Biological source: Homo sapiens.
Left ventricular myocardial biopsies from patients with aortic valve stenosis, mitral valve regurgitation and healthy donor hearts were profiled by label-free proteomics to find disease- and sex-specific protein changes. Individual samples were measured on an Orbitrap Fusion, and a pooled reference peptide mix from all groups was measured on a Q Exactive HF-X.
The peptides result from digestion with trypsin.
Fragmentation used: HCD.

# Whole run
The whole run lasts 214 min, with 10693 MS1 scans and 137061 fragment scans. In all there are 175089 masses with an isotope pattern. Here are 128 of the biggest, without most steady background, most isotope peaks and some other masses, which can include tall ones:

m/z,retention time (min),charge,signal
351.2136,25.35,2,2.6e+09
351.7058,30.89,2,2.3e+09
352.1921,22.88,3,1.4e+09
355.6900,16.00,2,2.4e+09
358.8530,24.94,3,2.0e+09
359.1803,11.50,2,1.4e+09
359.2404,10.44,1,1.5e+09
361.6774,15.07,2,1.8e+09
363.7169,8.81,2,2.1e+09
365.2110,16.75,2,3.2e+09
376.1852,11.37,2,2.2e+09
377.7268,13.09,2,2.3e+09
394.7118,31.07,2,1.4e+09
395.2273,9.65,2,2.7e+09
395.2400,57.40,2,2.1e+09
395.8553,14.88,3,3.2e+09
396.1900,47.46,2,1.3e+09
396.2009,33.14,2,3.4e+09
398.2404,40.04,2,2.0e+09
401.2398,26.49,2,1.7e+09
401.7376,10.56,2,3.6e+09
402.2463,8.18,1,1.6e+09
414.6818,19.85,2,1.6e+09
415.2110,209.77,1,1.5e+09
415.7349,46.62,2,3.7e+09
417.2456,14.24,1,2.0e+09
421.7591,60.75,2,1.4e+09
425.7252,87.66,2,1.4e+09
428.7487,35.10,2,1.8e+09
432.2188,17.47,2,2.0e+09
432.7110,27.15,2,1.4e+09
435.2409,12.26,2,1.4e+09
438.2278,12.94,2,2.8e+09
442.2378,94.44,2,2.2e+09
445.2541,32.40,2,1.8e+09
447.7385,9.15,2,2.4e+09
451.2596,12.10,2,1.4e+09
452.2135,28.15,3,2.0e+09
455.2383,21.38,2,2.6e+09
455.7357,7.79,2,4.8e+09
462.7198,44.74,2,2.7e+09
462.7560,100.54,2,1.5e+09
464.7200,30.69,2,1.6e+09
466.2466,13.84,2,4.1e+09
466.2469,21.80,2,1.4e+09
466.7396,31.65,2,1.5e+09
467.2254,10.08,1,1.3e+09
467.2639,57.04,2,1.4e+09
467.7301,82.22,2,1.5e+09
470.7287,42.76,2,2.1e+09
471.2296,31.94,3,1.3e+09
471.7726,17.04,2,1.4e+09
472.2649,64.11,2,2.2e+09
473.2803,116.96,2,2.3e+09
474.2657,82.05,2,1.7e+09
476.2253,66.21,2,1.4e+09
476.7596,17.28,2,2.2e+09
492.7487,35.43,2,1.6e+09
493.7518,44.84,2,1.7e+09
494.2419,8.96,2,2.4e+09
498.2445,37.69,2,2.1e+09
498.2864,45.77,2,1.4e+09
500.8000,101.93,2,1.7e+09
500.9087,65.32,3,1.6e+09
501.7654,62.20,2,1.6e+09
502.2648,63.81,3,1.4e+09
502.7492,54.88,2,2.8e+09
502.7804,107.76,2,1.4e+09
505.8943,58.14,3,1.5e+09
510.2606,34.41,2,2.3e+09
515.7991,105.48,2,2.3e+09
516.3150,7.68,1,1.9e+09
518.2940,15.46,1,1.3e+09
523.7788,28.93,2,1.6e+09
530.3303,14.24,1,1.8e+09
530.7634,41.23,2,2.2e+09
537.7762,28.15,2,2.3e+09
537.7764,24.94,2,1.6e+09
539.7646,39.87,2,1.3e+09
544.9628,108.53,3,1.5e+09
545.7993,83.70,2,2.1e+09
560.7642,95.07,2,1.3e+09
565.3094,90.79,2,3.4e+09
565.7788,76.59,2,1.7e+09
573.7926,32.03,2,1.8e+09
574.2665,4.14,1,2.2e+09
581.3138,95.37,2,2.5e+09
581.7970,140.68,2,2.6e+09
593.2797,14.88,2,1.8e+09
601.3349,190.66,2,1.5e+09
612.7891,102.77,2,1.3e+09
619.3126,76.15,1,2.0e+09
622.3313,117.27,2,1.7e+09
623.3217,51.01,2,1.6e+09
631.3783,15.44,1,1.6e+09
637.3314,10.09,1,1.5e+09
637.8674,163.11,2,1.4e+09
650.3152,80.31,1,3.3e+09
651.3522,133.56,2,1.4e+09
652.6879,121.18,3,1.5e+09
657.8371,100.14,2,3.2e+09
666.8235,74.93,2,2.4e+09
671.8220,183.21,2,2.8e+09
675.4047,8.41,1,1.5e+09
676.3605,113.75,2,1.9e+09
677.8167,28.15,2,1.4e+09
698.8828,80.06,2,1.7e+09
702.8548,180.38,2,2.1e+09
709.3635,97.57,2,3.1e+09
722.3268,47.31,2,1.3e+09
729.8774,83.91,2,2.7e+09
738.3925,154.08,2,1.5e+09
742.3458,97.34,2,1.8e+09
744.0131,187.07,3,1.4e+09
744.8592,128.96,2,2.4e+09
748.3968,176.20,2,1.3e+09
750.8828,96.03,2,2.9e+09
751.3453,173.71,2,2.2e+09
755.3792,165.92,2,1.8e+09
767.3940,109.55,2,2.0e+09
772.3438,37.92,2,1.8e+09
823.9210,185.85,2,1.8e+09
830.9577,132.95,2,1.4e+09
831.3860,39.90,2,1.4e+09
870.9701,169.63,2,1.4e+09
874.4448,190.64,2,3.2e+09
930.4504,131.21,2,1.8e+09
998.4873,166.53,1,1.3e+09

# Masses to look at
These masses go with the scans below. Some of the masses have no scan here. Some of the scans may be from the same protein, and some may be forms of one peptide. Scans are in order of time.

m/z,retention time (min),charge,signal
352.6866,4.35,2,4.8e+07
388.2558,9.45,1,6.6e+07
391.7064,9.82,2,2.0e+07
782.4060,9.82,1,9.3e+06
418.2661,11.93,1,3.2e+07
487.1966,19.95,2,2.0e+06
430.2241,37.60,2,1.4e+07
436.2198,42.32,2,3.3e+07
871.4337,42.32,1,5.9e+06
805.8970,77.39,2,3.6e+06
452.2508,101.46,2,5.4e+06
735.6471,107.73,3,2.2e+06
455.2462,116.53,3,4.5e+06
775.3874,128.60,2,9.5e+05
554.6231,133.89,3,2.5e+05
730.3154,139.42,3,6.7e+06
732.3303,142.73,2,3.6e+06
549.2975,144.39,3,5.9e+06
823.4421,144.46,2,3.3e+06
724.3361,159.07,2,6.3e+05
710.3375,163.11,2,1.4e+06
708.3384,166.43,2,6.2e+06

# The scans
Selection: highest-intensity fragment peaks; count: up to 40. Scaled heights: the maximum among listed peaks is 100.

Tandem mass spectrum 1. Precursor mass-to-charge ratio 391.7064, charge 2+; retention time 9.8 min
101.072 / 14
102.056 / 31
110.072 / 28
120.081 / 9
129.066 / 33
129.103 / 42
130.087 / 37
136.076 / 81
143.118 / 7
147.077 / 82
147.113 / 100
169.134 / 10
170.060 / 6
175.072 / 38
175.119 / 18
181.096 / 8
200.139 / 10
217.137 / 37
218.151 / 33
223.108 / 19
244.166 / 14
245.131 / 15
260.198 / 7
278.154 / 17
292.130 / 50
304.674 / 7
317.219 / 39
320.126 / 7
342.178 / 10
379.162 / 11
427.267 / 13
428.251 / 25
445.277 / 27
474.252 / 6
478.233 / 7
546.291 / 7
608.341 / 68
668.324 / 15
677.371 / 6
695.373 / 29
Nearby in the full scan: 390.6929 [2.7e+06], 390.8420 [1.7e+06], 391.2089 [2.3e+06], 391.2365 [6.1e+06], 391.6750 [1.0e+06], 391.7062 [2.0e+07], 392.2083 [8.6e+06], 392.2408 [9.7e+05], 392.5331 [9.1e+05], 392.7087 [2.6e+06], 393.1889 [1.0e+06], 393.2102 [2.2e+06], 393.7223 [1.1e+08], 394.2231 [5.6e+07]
Possible sequences:
#1 SSYQVAK, 0.99
From: Carnitine O-palmitoyltransferase 1, muscle isoform (CPT1B, Q92523)
Marked peaks: 147.113 y1, 218.151 y2, 317.219 y3, 445.277 y4, 608.341 y5, 304.674 y5++, 695.373 y6, 175.072 b2, 129.103 y1-H2O, 130.087 y1-NH3, 200.139 y2-H2O, 427.267 y4-H2O, 428.251 y4-NH3, 320.126 b3-H2O, 147.077 a2, 292.130 YQ internal, 379.162 SYQ internal, 478.233 SYQV internal, 101.072 immonium Q, 136.076 immonium Y

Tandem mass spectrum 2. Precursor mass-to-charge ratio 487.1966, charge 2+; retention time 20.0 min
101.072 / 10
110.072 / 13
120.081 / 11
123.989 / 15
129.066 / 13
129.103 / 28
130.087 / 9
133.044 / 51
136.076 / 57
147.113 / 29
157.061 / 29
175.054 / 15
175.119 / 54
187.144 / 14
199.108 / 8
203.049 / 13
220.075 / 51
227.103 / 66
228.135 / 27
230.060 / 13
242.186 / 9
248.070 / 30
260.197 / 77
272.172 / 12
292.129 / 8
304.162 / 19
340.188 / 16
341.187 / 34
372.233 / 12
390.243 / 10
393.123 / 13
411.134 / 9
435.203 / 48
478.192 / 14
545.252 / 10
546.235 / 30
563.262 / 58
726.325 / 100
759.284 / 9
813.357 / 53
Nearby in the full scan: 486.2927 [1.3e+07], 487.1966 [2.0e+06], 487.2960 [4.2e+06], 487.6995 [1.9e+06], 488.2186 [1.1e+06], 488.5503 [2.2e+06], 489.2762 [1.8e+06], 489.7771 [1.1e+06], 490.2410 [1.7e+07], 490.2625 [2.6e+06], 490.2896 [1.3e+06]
Possible sequences:
#1 C[Carbamidomethyl]SYQMER, 0.99
From: Carnitine O-palmitoyltransferase 1, muscle isoform (CPT1B, Q92523)
Marked peaks: 175.119 y1, 304.162 y2, 435.203 y3, 563.262 y4, 726.325 y5, 813.357 y6, 248.070 b2, 411.134 b3, 545.252 y4-H2O, 546.235 y4-NH3, 230.060 b2-H2O, 393.123 b3-H2O, 133.044 a1, 220.075 a2, 478.192 precursor-H2O++, 292.129 YQ internal, 101.072 immonium Q, 136.076 immonium Y

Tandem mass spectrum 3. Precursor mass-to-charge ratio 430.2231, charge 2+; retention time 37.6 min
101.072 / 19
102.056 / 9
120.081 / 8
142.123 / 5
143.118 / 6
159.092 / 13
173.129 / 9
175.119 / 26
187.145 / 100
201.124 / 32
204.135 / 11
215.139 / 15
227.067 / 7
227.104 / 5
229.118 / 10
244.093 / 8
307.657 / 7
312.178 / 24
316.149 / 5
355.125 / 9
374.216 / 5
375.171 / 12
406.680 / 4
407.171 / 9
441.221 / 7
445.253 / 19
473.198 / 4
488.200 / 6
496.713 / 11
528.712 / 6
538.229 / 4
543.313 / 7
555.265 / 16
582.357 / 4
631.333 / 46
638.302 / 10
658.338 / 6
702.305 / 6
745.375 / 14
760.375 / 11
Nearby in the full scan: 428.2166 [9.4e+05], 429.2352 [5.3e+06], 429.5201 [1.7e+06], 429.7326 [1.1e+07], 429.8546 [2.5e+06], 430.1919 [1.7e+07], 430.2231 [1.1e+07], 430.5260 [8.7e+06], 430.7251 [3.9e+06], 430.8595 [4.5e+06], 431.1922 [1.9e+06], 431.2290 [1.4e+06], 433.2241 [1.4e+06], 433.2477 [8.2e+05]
Possible sequences:
#1 VEWAQAR, 0.90
From: Carnitine O-palmitoyltransferase 1, muscle isoform (CPT1B, Q92523)
Marked peaks: 175.119 y1, 374.216 y3, 445.253 y4, 631.333 y5, 760.375 y6, 229.118 b2, 307.657 y5-NH3++, 201.124 a2, 101.072 immonium Q, 102.056 immonium E, 159.092 immonium W
Apparently also in the isolation window: LSDIPEGK [z=2] - 204.135 y2, 316.149 b3, 543.313 y5, 658.338 y6, 745.375 y7

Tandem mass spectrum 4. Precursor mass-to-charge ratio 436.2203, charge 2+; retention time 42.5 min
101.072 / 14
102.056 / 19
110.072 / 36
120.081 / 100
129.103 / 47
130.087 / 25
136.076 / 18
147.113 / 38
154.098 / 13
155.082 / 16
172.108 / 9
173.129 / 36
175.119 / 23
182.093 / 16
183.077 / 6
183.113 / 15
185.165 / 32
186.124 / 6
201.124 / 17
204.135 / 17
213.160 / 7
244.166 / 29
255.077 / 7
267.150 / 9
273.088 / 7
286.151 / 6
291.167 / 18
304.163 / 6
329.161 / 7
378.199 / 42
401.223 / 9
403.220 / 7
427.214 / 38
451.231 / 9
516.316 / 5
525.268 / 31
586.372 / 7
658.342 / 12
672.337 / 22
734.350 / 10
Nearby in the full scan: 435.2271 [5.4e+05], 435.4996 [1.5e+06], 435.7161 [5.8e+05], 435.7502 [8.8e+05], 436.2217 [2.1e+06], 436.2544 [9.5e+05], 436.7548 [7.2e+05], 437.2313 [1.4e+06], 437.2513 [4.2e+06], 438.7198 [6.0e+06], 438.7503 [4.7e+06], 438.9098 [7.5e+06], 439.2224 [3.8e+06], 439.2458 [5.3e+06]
Possible sequences:
#1 QAFFSSGK, 0.99
From: Carnitine O-palmitoyltransferase 1, muscle isoform (CPT1B, Q92523)
Marked peaks: 147.113 y1, 204.135 y2, 291.167 y3, 378.199 y4, 525.268 y5, 672.337 y6, 129.103 y1-H2O, 130.087 y1-NH3, 186.124 y2-H2O, 182.093 b2-H2O, 183.077 b2-NH3, 329.161 b3-H2O, 101.072 a1, 172.108 a2, 427.214 precursor-H2O++, 120.081 immonium F

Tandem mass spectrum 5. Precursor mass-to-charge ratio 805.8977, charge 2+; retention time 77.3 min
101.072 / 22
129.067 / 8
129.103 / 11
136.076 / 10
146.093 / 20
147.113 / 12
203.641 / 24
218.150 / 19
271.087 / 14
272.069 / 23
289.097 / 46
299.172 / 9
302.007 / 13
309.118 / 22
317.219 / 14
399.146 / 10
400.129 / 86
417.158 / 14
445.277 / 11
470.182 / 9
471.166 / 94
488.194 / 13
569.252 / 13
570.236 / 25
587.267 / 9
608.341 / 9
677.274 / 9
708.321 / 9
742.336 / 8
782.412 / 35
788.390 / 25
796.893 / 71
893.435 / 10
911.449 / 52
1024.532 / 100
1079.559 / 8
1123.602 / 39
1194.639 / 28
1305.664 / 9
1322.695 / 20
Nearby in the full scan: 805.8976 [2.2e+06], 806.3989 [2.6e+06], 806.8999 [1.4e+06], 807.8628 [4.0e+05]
Relative to scan 1, the neutral mass is about 828.38 Da heavier. The peaks in common include scan 1's y1, y2, y3, y4 and y5.
Possible sequences:
#1 QC[Carbamidomethyl]QAVIESSYQVAK, 0.99
From: Carnitine O-palmitoyltransferase 1, muscle isoform (CPT1B, Q92523)
Marked peaks: 147.113 y1, 218.150 y2, 317.219 y3, 445.277 y4, 608.341 y5, 782.412 y7, 911.449 y8, 1024.532 y9, 1123.602 y10, 1194.639 y11, 1322.695 y12, 289.097 b2, 417.158 b3, 488.194 b4, 587.267 b5, 129.103 y1-H2O, 893.435 y8-H2O, 1305.664 y12-NH3, 271.087 b2-H2O, 272.069 b2-NH3, 399.146 b3-H2O, 400.129 b3-NH3, 470.182 b4-H2O, 471.166 b4-NH3, 569.252 b5-H2O, 570.236 b5-NH3, 101.072 a1, 796.893 precursor-H2O++, 299.172 QAV internal, 136.076 immonium Y

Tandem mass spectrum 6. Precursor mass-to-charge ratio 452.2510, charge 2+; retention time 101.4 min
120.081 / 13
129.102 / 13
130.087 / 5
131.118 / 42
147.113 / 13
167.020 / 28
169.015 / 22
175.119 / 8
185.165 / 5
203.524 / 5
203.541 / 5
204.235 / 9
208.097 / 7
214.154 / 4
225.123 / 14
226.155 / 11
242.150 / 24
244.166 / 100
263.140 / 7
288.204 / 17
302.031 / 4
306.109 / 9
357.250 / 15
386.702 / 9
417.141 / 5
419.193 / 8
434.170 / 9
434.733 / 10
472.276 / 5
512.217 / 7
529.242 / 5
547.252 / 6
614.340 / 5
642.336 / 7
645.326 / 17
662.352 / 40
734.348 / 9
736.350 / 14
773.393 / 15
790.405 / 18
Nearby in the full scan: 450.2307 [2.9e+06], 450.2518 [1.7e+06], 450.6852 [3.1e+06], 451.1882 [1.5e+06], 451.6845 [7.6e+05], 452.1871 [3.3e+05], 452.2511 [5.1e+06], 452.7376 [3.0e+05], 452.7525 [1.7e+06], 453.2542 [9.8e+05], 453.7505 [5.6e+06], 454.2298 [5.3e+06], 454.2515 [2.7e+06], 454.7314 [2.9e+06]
Possible sequences:
#1 LQW[Trp->Kynurenin]DIPK, 0.90
From: Carnitine O-palmitoyltransferase 1, muscle isoform (CPT1B, Q92523)
Marked peaks: 147.113 y1, 244.166 y2, 357.250 y3, 472.276 y4, 662.352 y5, 790.405 y6, 242.150 b2, 547.252 b4, 129.102 y1-H2O, 130.087 y1-NH3, 226.155 y2-H2O, 645.326 y5-NH3, 386.702 y6-H2O++, 225.123 b2-NH3, 529.242 b4-H2O, 214.154 a2, 306.109 W[Trp->Kynurenin]D internal, 419.193 W[Trp->Kynurenin]DI internal, 434.170 QW[Trp->Kynurenin]D internal

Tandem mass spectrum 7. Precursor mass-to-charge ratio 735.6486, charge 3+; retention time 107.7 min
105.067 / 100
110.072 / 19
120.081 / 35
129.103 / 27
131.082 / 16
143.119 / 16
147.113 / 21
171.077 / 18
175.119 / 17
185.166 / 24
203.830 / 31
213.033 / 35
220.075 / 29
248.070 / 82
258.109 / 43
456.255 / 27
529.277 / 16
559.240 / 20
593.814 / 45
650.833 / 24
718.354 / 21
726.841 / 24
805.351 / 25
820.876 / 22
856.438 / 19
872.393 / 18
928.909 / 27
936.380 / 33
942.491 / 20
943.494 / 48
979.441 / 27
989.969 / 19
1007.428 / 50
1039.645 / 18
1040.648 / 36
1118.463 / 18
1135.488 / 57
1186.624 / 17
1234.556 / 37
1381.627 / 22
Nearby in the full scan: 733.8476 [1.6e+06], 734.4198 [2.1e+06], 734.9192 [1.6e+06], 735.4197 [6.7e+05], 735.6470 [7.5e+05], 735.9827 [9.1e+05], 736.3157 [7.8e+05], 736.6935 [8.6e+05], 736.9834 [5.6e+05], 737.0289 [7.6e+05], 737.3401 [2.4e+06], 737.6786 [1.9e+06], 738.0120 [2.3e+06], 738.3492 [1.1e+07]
Possible sequences:
#1 SC[Carbamidomethyl]TSESTAFVQAMM[Oxidation]EGSHTK, 0.98
From: Carnitine O-palmitoyltransferase 1, muscle isoform (CPT1B, Q92523)
Marked peaks: 147.113 y1, 529.277 y5, 805.351 y7, 936.380 y8, 1007.428 y9, 1135.488 y10, 1234.556 y11, 1381.627 y12, 726.841 y13++, 820.876 y15++, 928.909 y17++, 979.441 y18++, 248.070 b2, 129.103 y1-H2O, 872.393 y8-CH4SO, 1118.463 y10-NH3, 559.240 y10-H2O++, 220.075 a2, 110.072 immonium H, 120.081 immonium F

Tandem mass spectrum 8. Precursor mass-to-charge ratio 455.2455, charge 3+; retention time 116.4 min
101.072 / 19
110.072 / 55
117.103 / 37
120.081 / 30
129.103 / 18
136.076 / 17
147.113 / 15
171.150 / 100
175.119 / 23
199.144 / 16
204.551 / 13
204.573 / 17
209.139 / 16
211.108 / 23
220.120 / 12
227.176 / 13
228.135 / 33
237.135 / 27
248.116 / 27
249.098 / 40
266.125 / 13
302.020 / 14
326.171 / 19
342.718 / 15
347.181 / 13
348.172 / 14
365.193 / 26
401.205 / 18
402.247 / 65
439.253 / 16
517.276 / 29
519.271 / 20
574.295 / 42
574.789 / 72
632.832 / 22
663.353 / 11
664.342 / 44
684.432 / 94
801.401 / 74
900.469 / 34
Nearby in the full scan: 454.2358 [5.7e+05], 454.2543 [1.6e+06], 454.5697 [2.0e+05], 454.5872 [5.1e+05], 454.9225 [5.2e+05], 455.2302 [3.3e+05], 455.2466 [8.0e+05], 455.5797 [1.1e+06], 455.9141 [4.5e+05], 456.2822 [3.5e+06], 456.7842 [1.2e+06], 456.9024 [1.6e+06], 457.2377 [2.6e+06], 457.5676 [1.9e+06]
Possible sequences:
#1 VVQHVHFDGLGR, 0.99
From: Sorting and assembly machinery component 50 homolog (SAMM50, Q9Y512)
Marked peaks: 175.119 y1, 402.247 y4, 517.276 y5, 664.342 y6, 801.401 y7, 401.205 y7++, 900.469 y8, 519.271 y9++, 632.832 y11++, 199.144 b2, 574.295 y10-H2O++, 574.789 y10-NH3++, 171.150 a2, 209.139 HV-CO internal, 228.135 VQ internal, 237.135 HV internal, 266.125 QH internal, 365.193 VQH internal, 101.072 immonium Q, 110.072 immonium H, 120.081 immonium F

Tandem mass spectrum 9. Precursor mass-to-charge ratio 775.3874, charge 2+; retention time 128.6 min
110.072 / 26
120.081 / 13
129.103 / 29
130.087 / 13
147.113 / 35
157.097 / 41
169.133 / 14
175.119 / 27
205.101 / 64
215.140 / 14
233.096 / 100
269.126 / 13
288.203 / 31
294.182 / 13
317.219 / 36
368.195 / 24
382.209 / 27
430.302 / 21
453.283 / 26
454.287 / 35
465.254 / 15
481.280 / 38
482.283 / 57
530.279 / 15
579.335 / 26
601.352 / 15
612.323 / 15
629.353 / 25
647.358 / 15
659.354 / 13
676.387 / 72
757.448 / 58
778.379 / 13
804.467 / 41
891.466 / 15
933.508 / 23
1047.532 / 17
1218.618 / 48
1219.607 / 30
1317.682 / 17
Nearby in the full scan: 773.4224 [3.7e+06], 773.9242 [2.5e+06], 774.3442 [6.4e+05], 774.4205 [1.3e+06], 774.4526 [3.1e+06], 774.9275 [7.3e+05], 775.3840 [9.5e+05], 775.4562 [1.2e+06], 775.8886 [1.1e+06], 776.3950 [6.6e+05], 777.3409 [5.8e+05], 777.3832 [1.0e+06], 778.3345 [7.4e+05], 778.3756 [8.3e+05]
Possible sequences:
#1 TMVGNNEGSMVLGLK, 0.99
From: Sorting and assembly machinery component 50 homolog (SAMM50, Q9Y512)
Marked peaks: 147.113 y1, 317.219 y3, 430.302 y4, 804.467 y8, 933.508 y9, 1218.618 y12, 1317.682 y13, 233.096 b2, 129.103 y1-H2O, 130.087 y1-NH3, 205.101 a2

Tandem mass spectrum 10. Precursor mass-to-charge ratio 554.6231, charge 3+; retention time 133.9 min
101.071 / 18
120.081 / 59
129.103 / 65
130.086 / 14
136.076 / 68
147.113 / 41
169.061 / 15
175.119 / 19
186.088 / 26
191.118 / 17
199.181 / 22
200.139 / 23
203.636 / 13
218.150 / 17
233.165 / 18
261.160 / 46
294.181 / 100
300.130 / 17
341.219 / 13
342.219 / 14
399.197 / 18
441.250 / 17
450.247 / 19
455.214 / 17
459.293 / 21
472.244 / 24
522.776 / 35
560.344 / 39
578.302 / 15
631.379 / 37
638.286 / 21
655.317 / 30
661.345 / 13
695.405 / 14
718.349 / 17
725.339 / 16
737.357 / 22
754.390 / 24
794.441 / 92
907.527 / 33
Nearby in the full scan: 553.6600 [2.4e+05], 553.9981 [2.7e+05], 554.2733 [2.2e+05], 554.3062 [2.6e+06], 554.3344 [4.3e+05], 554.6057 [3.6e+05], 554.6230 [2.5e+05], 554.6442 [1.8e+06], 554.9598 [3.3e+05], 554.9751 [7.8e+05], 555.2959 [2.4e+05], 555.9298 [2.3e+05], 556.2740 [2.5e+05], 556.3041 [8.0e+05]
Possible sequences:
#1 LLKPQDLEM[Oxidation]QFQR, 0.90
From: Carnitine O-palmitoyltransferase 1, muscle isoform (CPT1B, Q92523)
Marked peaks: 175.119 y1, 450.247 y3, 578.302 y4, 725.339 y5, 718.349 y11++, 695.405 b6, 661.345 y5-CH4SO, 218.150 b4-NH3++, 199.181 a2, 101.071 immonium Q, 120.081 immonium F
Apparently also in the isolation window: GQNVQQVIYATGALAK [z=3] - 147.113 y1, 186.088 b2, 300.130 b3, 399.197 b4, 459.293 y5, 631.379 y7, 655.317 b6, 794.441 y8, 907.527 y9

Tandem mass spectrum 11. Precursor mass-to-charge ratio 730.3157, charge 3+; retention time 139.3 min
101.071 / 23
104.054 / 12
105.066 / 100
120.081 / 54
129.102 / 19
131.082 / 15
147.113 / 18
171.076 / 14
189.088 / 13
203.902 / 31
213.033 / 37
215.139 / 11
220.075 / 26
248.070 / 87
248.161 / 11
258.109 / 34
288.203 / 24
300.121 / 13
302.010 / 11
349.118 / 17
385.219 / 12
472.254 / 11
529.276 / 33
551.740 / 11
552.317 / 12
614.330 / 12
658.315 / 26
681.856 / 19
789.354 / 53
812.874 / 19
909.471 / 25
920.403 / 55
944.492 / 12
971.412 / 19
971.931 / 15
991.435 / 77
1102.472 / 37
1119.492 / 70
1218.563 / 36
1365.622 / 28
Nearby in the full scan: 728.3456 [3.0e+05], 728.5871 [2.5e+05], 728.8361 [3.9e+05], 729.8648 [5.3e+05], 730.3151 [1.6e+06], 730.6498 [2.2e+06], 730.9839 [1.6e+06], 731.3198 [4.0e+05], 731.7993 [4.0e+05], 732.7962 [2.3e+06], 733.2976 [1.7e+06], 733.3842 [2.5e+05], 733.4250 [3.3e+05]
Relative to scan 7, the neutral mass is about 16.00 Da lighter. The peaks in common include that scan's b2, y1 and y5. Shifted by that mass: that scan's y7 to 789.354, y8 to 920.403, y9 to 991.435, y10 to 1119.492, y11 to 1218.563.
Possible sequences:
#1 SC[Carbamidomethyl]TSESTAFVQAMMEGSHTK, 0.99
From: Carnitine O-palmitoyltransferase 1, muscle isoform (CPT1B, Q92523)
Marked peaks: 147.113 y1, 248.161 y2, 385.219 y3, 472.254 y4, 529.276 y5, 658.315 y6, 789.354 y7, 920.403 y8, 991.435 y9, 1119.492 y10, 1218.563 y11, 1365.622 y12, 812.874 y15++, 248.070 b2, 349.118 b3, 129.102 y1-H2O, 1102.472 y10-NH3, 551.740 y10-NH3++, 220.075 a2, 171.076 TS-H2O internal, 189.088 TS internal, 101.071 immonium Q, 104.054 immonium M, 120.081 immonium F

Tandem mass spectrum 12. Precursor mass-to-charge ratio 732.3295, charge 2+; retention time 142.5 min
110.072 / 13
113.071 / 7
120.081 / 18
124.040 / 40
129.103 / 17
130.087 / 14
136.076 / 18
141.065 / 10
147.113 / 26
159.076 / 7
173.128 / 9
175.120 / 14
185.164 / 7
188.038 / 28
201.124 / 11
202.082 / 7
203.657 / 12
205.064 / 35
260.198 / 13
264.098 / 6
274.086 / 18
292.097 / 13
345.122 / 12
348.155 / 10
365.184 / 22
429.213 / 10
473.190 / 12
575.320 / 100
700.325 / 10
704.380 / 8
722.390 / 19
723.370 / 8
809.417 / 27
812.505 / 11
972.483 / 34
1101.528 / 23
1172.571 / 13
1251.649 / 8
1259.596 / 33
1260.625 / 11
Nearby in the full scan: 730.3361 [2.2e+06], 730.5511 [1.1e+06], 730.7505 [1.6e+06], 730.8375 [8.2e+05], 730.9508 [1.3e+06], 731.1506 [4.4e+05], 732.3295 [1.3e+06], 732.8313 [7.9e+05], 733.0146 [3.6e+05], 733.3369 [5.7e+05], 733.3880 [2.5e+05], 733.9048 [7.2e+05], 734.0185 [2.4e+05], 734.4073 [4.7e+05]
Possible sequences:
#1 GM[Oxidation]SAEYSFPIW[Dioxidation]K, 0.90
From: Sorting and assembly machinery component 50 homolog (SAMM50, Q9Y512)
Marked peaks: 147.113 y1, 365.184 y2, 575.320 y4, 722.390 y5, 809.417 y6, 972.483 y7, 1101.528 y8, 1172.571 y9, 1259.596 y10, 205.064 b2, 292.097 b3, 129.103 y1-H2O, 130.087 y1-NH3, 348.155 y2-NH3, 141.065 b2-CH4SO, 274.086 b3-H2O, 345.122 b4-H2O, 264.098 a3, 159.076 SA internal, 429.213 PIW[Dioxidation] internal, 120.081 immonium F, 136.076 immonium Y

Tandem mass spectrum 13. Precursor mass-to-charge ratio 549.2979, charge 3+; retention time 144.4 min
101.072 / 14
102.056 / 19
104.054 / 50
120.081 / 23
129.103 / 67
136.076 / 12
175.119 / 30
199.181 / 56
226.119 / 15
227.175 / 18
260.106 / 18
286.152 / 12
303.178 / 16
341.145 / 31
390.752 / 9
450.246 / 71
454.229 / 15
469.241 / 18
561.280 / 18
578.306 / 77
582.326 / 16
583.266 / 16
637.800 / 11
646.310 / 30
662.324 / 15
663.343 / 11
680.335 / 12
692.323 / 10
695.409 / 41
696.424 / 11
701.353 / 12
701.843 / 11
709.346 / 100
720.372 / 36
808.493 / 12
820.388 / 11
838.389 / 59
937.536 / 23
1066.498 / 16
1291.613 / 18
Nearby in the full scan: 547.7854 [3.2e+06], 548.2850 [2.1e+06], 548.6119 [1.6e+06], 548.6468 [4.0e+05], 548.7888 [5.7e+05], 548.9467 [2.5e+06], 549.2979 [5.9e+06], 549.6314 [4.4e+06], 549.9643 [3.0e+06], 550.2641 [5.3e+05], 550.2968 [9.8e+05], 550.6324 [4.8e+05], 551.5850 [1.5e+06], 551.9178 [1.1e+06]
Compared with scan 10, this peptide measures about 15.98 Da lighter. The peaks in common include that scan's b6, y1, y3 and y4.
Possible sequences:
#1 LLKPQDLEMQFQR, 0.99
From: Carnitine O-palmitoyltransferase 1, muscle isoform (CPT1B, Q92523)
Marked peaks: 175.119 y1, 303.178 y2, 450.246 y3, 578.306 y4, 709.346 y5, 838.389 y6, 1066.498 y8, 1291.613 y10, 646.310 y10++, 227.175 b2, 695.409 b6, 808.493 b7, 937.536 b8, 286.152 y2-NH3, 561.280 y4-NH3, 692.323 y5-NH3, 637.800 y10-NH3++, 701.353 y11-H2O++, 701.843 y11-NH3++, 199.181 a2, 226.119 PQ internal, 260.106 MQ internal, 341.145 PQD internal, 454.229 PQDL internal, 469.241 KPQD internal, 101.072 immonium Q, 102.056 immonium E, 104.054 immonium M, 120.081 immonium F

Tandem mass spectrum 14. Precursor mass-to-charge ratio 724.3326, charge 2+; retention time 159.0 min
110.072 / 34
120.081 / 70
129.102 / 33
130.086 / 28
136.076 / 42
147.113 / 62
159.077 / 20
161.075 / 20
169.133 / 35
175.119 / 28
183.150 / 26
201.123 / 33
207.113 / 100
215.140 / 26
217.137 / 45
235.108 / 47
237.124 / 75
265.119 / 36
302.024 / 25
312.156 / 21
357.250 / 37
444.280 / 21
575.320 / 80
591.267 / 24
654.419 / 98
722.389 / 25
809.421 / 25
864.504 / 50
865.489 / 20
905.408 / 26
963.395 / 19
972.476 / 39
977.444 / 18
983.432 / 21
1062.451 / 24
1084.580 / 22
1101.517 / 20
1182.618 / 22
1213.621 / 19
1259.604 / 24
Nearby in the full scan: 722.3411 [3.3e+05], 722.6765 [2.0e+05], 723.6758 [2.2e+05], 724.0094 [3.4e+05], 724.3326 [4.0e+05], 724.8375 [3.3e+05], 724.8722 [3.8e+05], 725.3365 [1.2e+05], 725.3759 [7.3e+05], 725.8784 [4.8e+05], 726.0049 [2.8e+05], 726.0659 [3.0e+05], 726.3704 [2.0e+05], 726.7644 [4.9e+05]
Against scan 12, this peptide measures about 15.99 Da lighter. The peaks in common include scan 12's y1, y4, y5, y6, y7 and y10.
Possible sequences:
#1 GMSAEYSFPIW[Dioxidation]K, 0.85
From: Sorting and assembly machinery component 50 homolog (SAMM50, Q9Y512)
Marked peaks: 147.113 y1, 575.320 y4, 722.389 y5, 809.421 y6, 972.476 y7, 1259.604 y10, 129.102 y1-H2O, 130.086 y1-NH3, 161.075 a2, 120.081 immonium F, 136.076 immonium Y

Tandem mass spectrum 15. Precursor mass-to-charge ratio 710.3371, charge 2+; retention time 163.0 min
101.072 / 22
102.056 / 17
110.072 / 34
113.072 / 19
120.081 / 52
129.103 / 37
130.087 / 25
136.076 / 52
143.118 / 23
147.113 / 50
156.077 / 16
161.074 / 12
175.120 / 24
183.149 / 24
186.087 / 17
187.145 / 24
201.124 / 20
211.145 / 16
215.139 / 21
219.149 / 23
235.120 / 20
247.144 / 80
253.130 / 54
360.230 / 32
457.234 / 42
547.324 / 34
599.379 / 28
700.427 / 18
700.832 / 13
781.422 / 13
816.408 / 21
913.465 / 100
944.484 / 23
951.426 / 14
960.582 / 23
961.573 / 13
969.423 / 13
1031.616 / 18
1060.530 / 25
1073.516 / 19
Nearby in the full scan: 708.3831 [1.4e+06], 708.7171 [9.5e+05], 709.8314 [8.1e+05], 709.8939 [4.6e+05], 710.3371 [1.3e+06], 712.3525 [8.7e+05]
Possible sequences:
#1 GMSAEYSFPIW[Trp->Kynurenin]K, 0.40
From: Sorting and assembly machinery component 50 homolog (SAMM50, Q9Y512), if the peptide is right
Marked peaks: 147.113 y1, 547.324 y4, 781.422 y6, 944.484 y7, 1073.516 y8, 129.103 y1-H2O, 130.087 y1-NH3, 161.074 a2, 102.056 immonium E, 120.081 immonium F, 136.076 immonium Y

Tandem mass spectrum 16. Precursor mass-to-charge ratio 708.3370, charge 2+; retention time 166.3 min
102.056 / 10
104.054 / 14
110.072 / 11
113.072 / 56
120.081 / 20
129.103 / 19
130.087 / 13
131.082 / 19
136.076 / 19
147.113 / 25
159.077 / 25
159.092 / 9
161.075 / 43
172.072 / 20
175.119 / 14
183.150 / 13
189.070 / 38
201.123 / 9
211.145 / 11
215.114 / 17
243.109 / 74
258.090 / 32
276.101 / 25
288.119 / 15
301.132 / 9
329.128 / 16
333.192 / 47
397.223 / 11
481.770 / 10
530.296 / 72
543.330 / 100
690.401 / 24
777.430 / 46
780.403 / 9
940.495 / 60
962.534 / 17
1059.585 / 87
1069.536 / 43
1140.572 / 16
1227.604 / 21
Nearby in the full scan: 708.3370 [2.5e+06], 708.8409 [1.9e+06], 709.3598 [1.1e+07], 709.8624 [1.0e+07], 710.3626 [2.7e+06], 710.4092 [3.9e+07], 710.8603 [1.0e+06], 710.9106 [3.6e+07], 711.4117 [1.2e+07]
Relative to scan 14, the neutral mass is about 31.99 Da lighter. Recurring here: that scan's y1. Shifted by that mass: scan 14's y4 to 543.330, y5 to 690.401, y6 to 777.430, y7 to 940.495, y10 to 1227.604.
Possible sequences:
#1 GMSAEYSFPIWK, 0.99
From: Sorting and assembly machinery component 50 homolog (SAMM50, Q9Y512)
Marked peaks: 147.113 y1, 333.192 y2, 543.330 y4, 690.401 y5, 777.430 y6, 940.495 y7, 1069.536 y8, 1140.572 y9, 1227.604 y10, 189.070 b2, 276.101 b3, 129.103 y1-H2O, 130.087 y1-NH3, 258.090 b3-H2O, 329.128 b4-H2O, 161.075 a2, 131.082 SA-CO internal, 159.077 SA internal, 183.150 PI-CO internal, 211.145 PI internal, 288.119 SAE internal, 397.223 PIW internal, 102.056 immonium E, 104.054 immonium M, 120.081 immonium F, 136.076 immonium Y, 159.092 immonium W

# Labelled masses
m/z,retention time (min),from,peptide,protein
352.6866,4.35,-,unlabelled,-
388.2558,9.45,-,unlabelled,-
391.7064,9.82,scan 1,SSYQVAK,CPT1B
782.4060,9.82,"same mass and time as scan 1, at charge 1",SSYQVAK,CPT1B
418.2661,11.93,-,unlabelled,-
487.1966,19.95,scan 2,C[Carbamidomethyl]SYQMER,CPT1B
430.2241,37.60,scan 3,VEWAQAR,CPT1B
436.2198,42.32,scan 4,QAFFSSGK,CPT1B
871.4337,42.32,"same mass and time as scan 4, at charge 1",QAFFSSGK,CPT1B
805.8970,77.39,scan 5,QC[Carbamidomethyl]QAVIESSYQVAK,CPT1B
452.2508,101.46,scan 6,LQW[Trp->Kynurenin]DIPK,CPT1B
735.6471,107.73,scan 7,SC[Carbamidomethyl]TSESTAFVQAMM[Oxidation]EGSHTK,CPT1B
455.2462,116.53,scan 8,VVQHVHFDGLGR,SAMM50
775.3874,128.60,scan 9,TMVGNNEGSMVLGLK,SAMM50
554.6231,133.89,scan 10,LLKPQDLEM[Oxidation]QFQR,CPT1B
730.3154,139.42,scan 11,SC[Carbamidomethyl]TSESTAFVQAMMEGSHTK,CPT1B
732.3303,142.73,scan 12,GM[Oxidation]SAEYSFPIW[Dioxidation]K,SAMM50
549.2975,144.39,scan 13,LLKPQDLEMQFQR,CPT1B
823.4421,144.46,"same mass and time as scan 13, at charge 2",LLKPQDLEMQFQR,CPT1B
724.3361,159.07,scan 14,GMSAEYSFPIW[Dioxidation]K,SAMM50
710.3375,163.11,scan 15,GMSAEYSFPIW[Trp->Kynurenin]K (only a guess),"SAMM50, if the peptide is right"
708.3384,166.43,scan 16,GMSAEYSFPIWK,SAMM50

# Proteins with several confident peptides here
- Scans 1, 2, 3, 4, 5, 6, 7, 10, 11 and 13: 8 peptides of Carnitine O-palmitoyltransferase 1, muscle isoform (CPT1B, Q92523). These scans cover residues 305-311, 354-366, 390-404, 518-538 and 607-626 of its 772 residues.
- Scans 8, 9, 12, 14 and 16: 3 peptides of Sorting and assembly machinery component 50 homolog (SAMM50, Q9Y512). These scans cover residues 46-57, 134-148 and 210-221 of its 469 residues. Scan 15 may belong here too.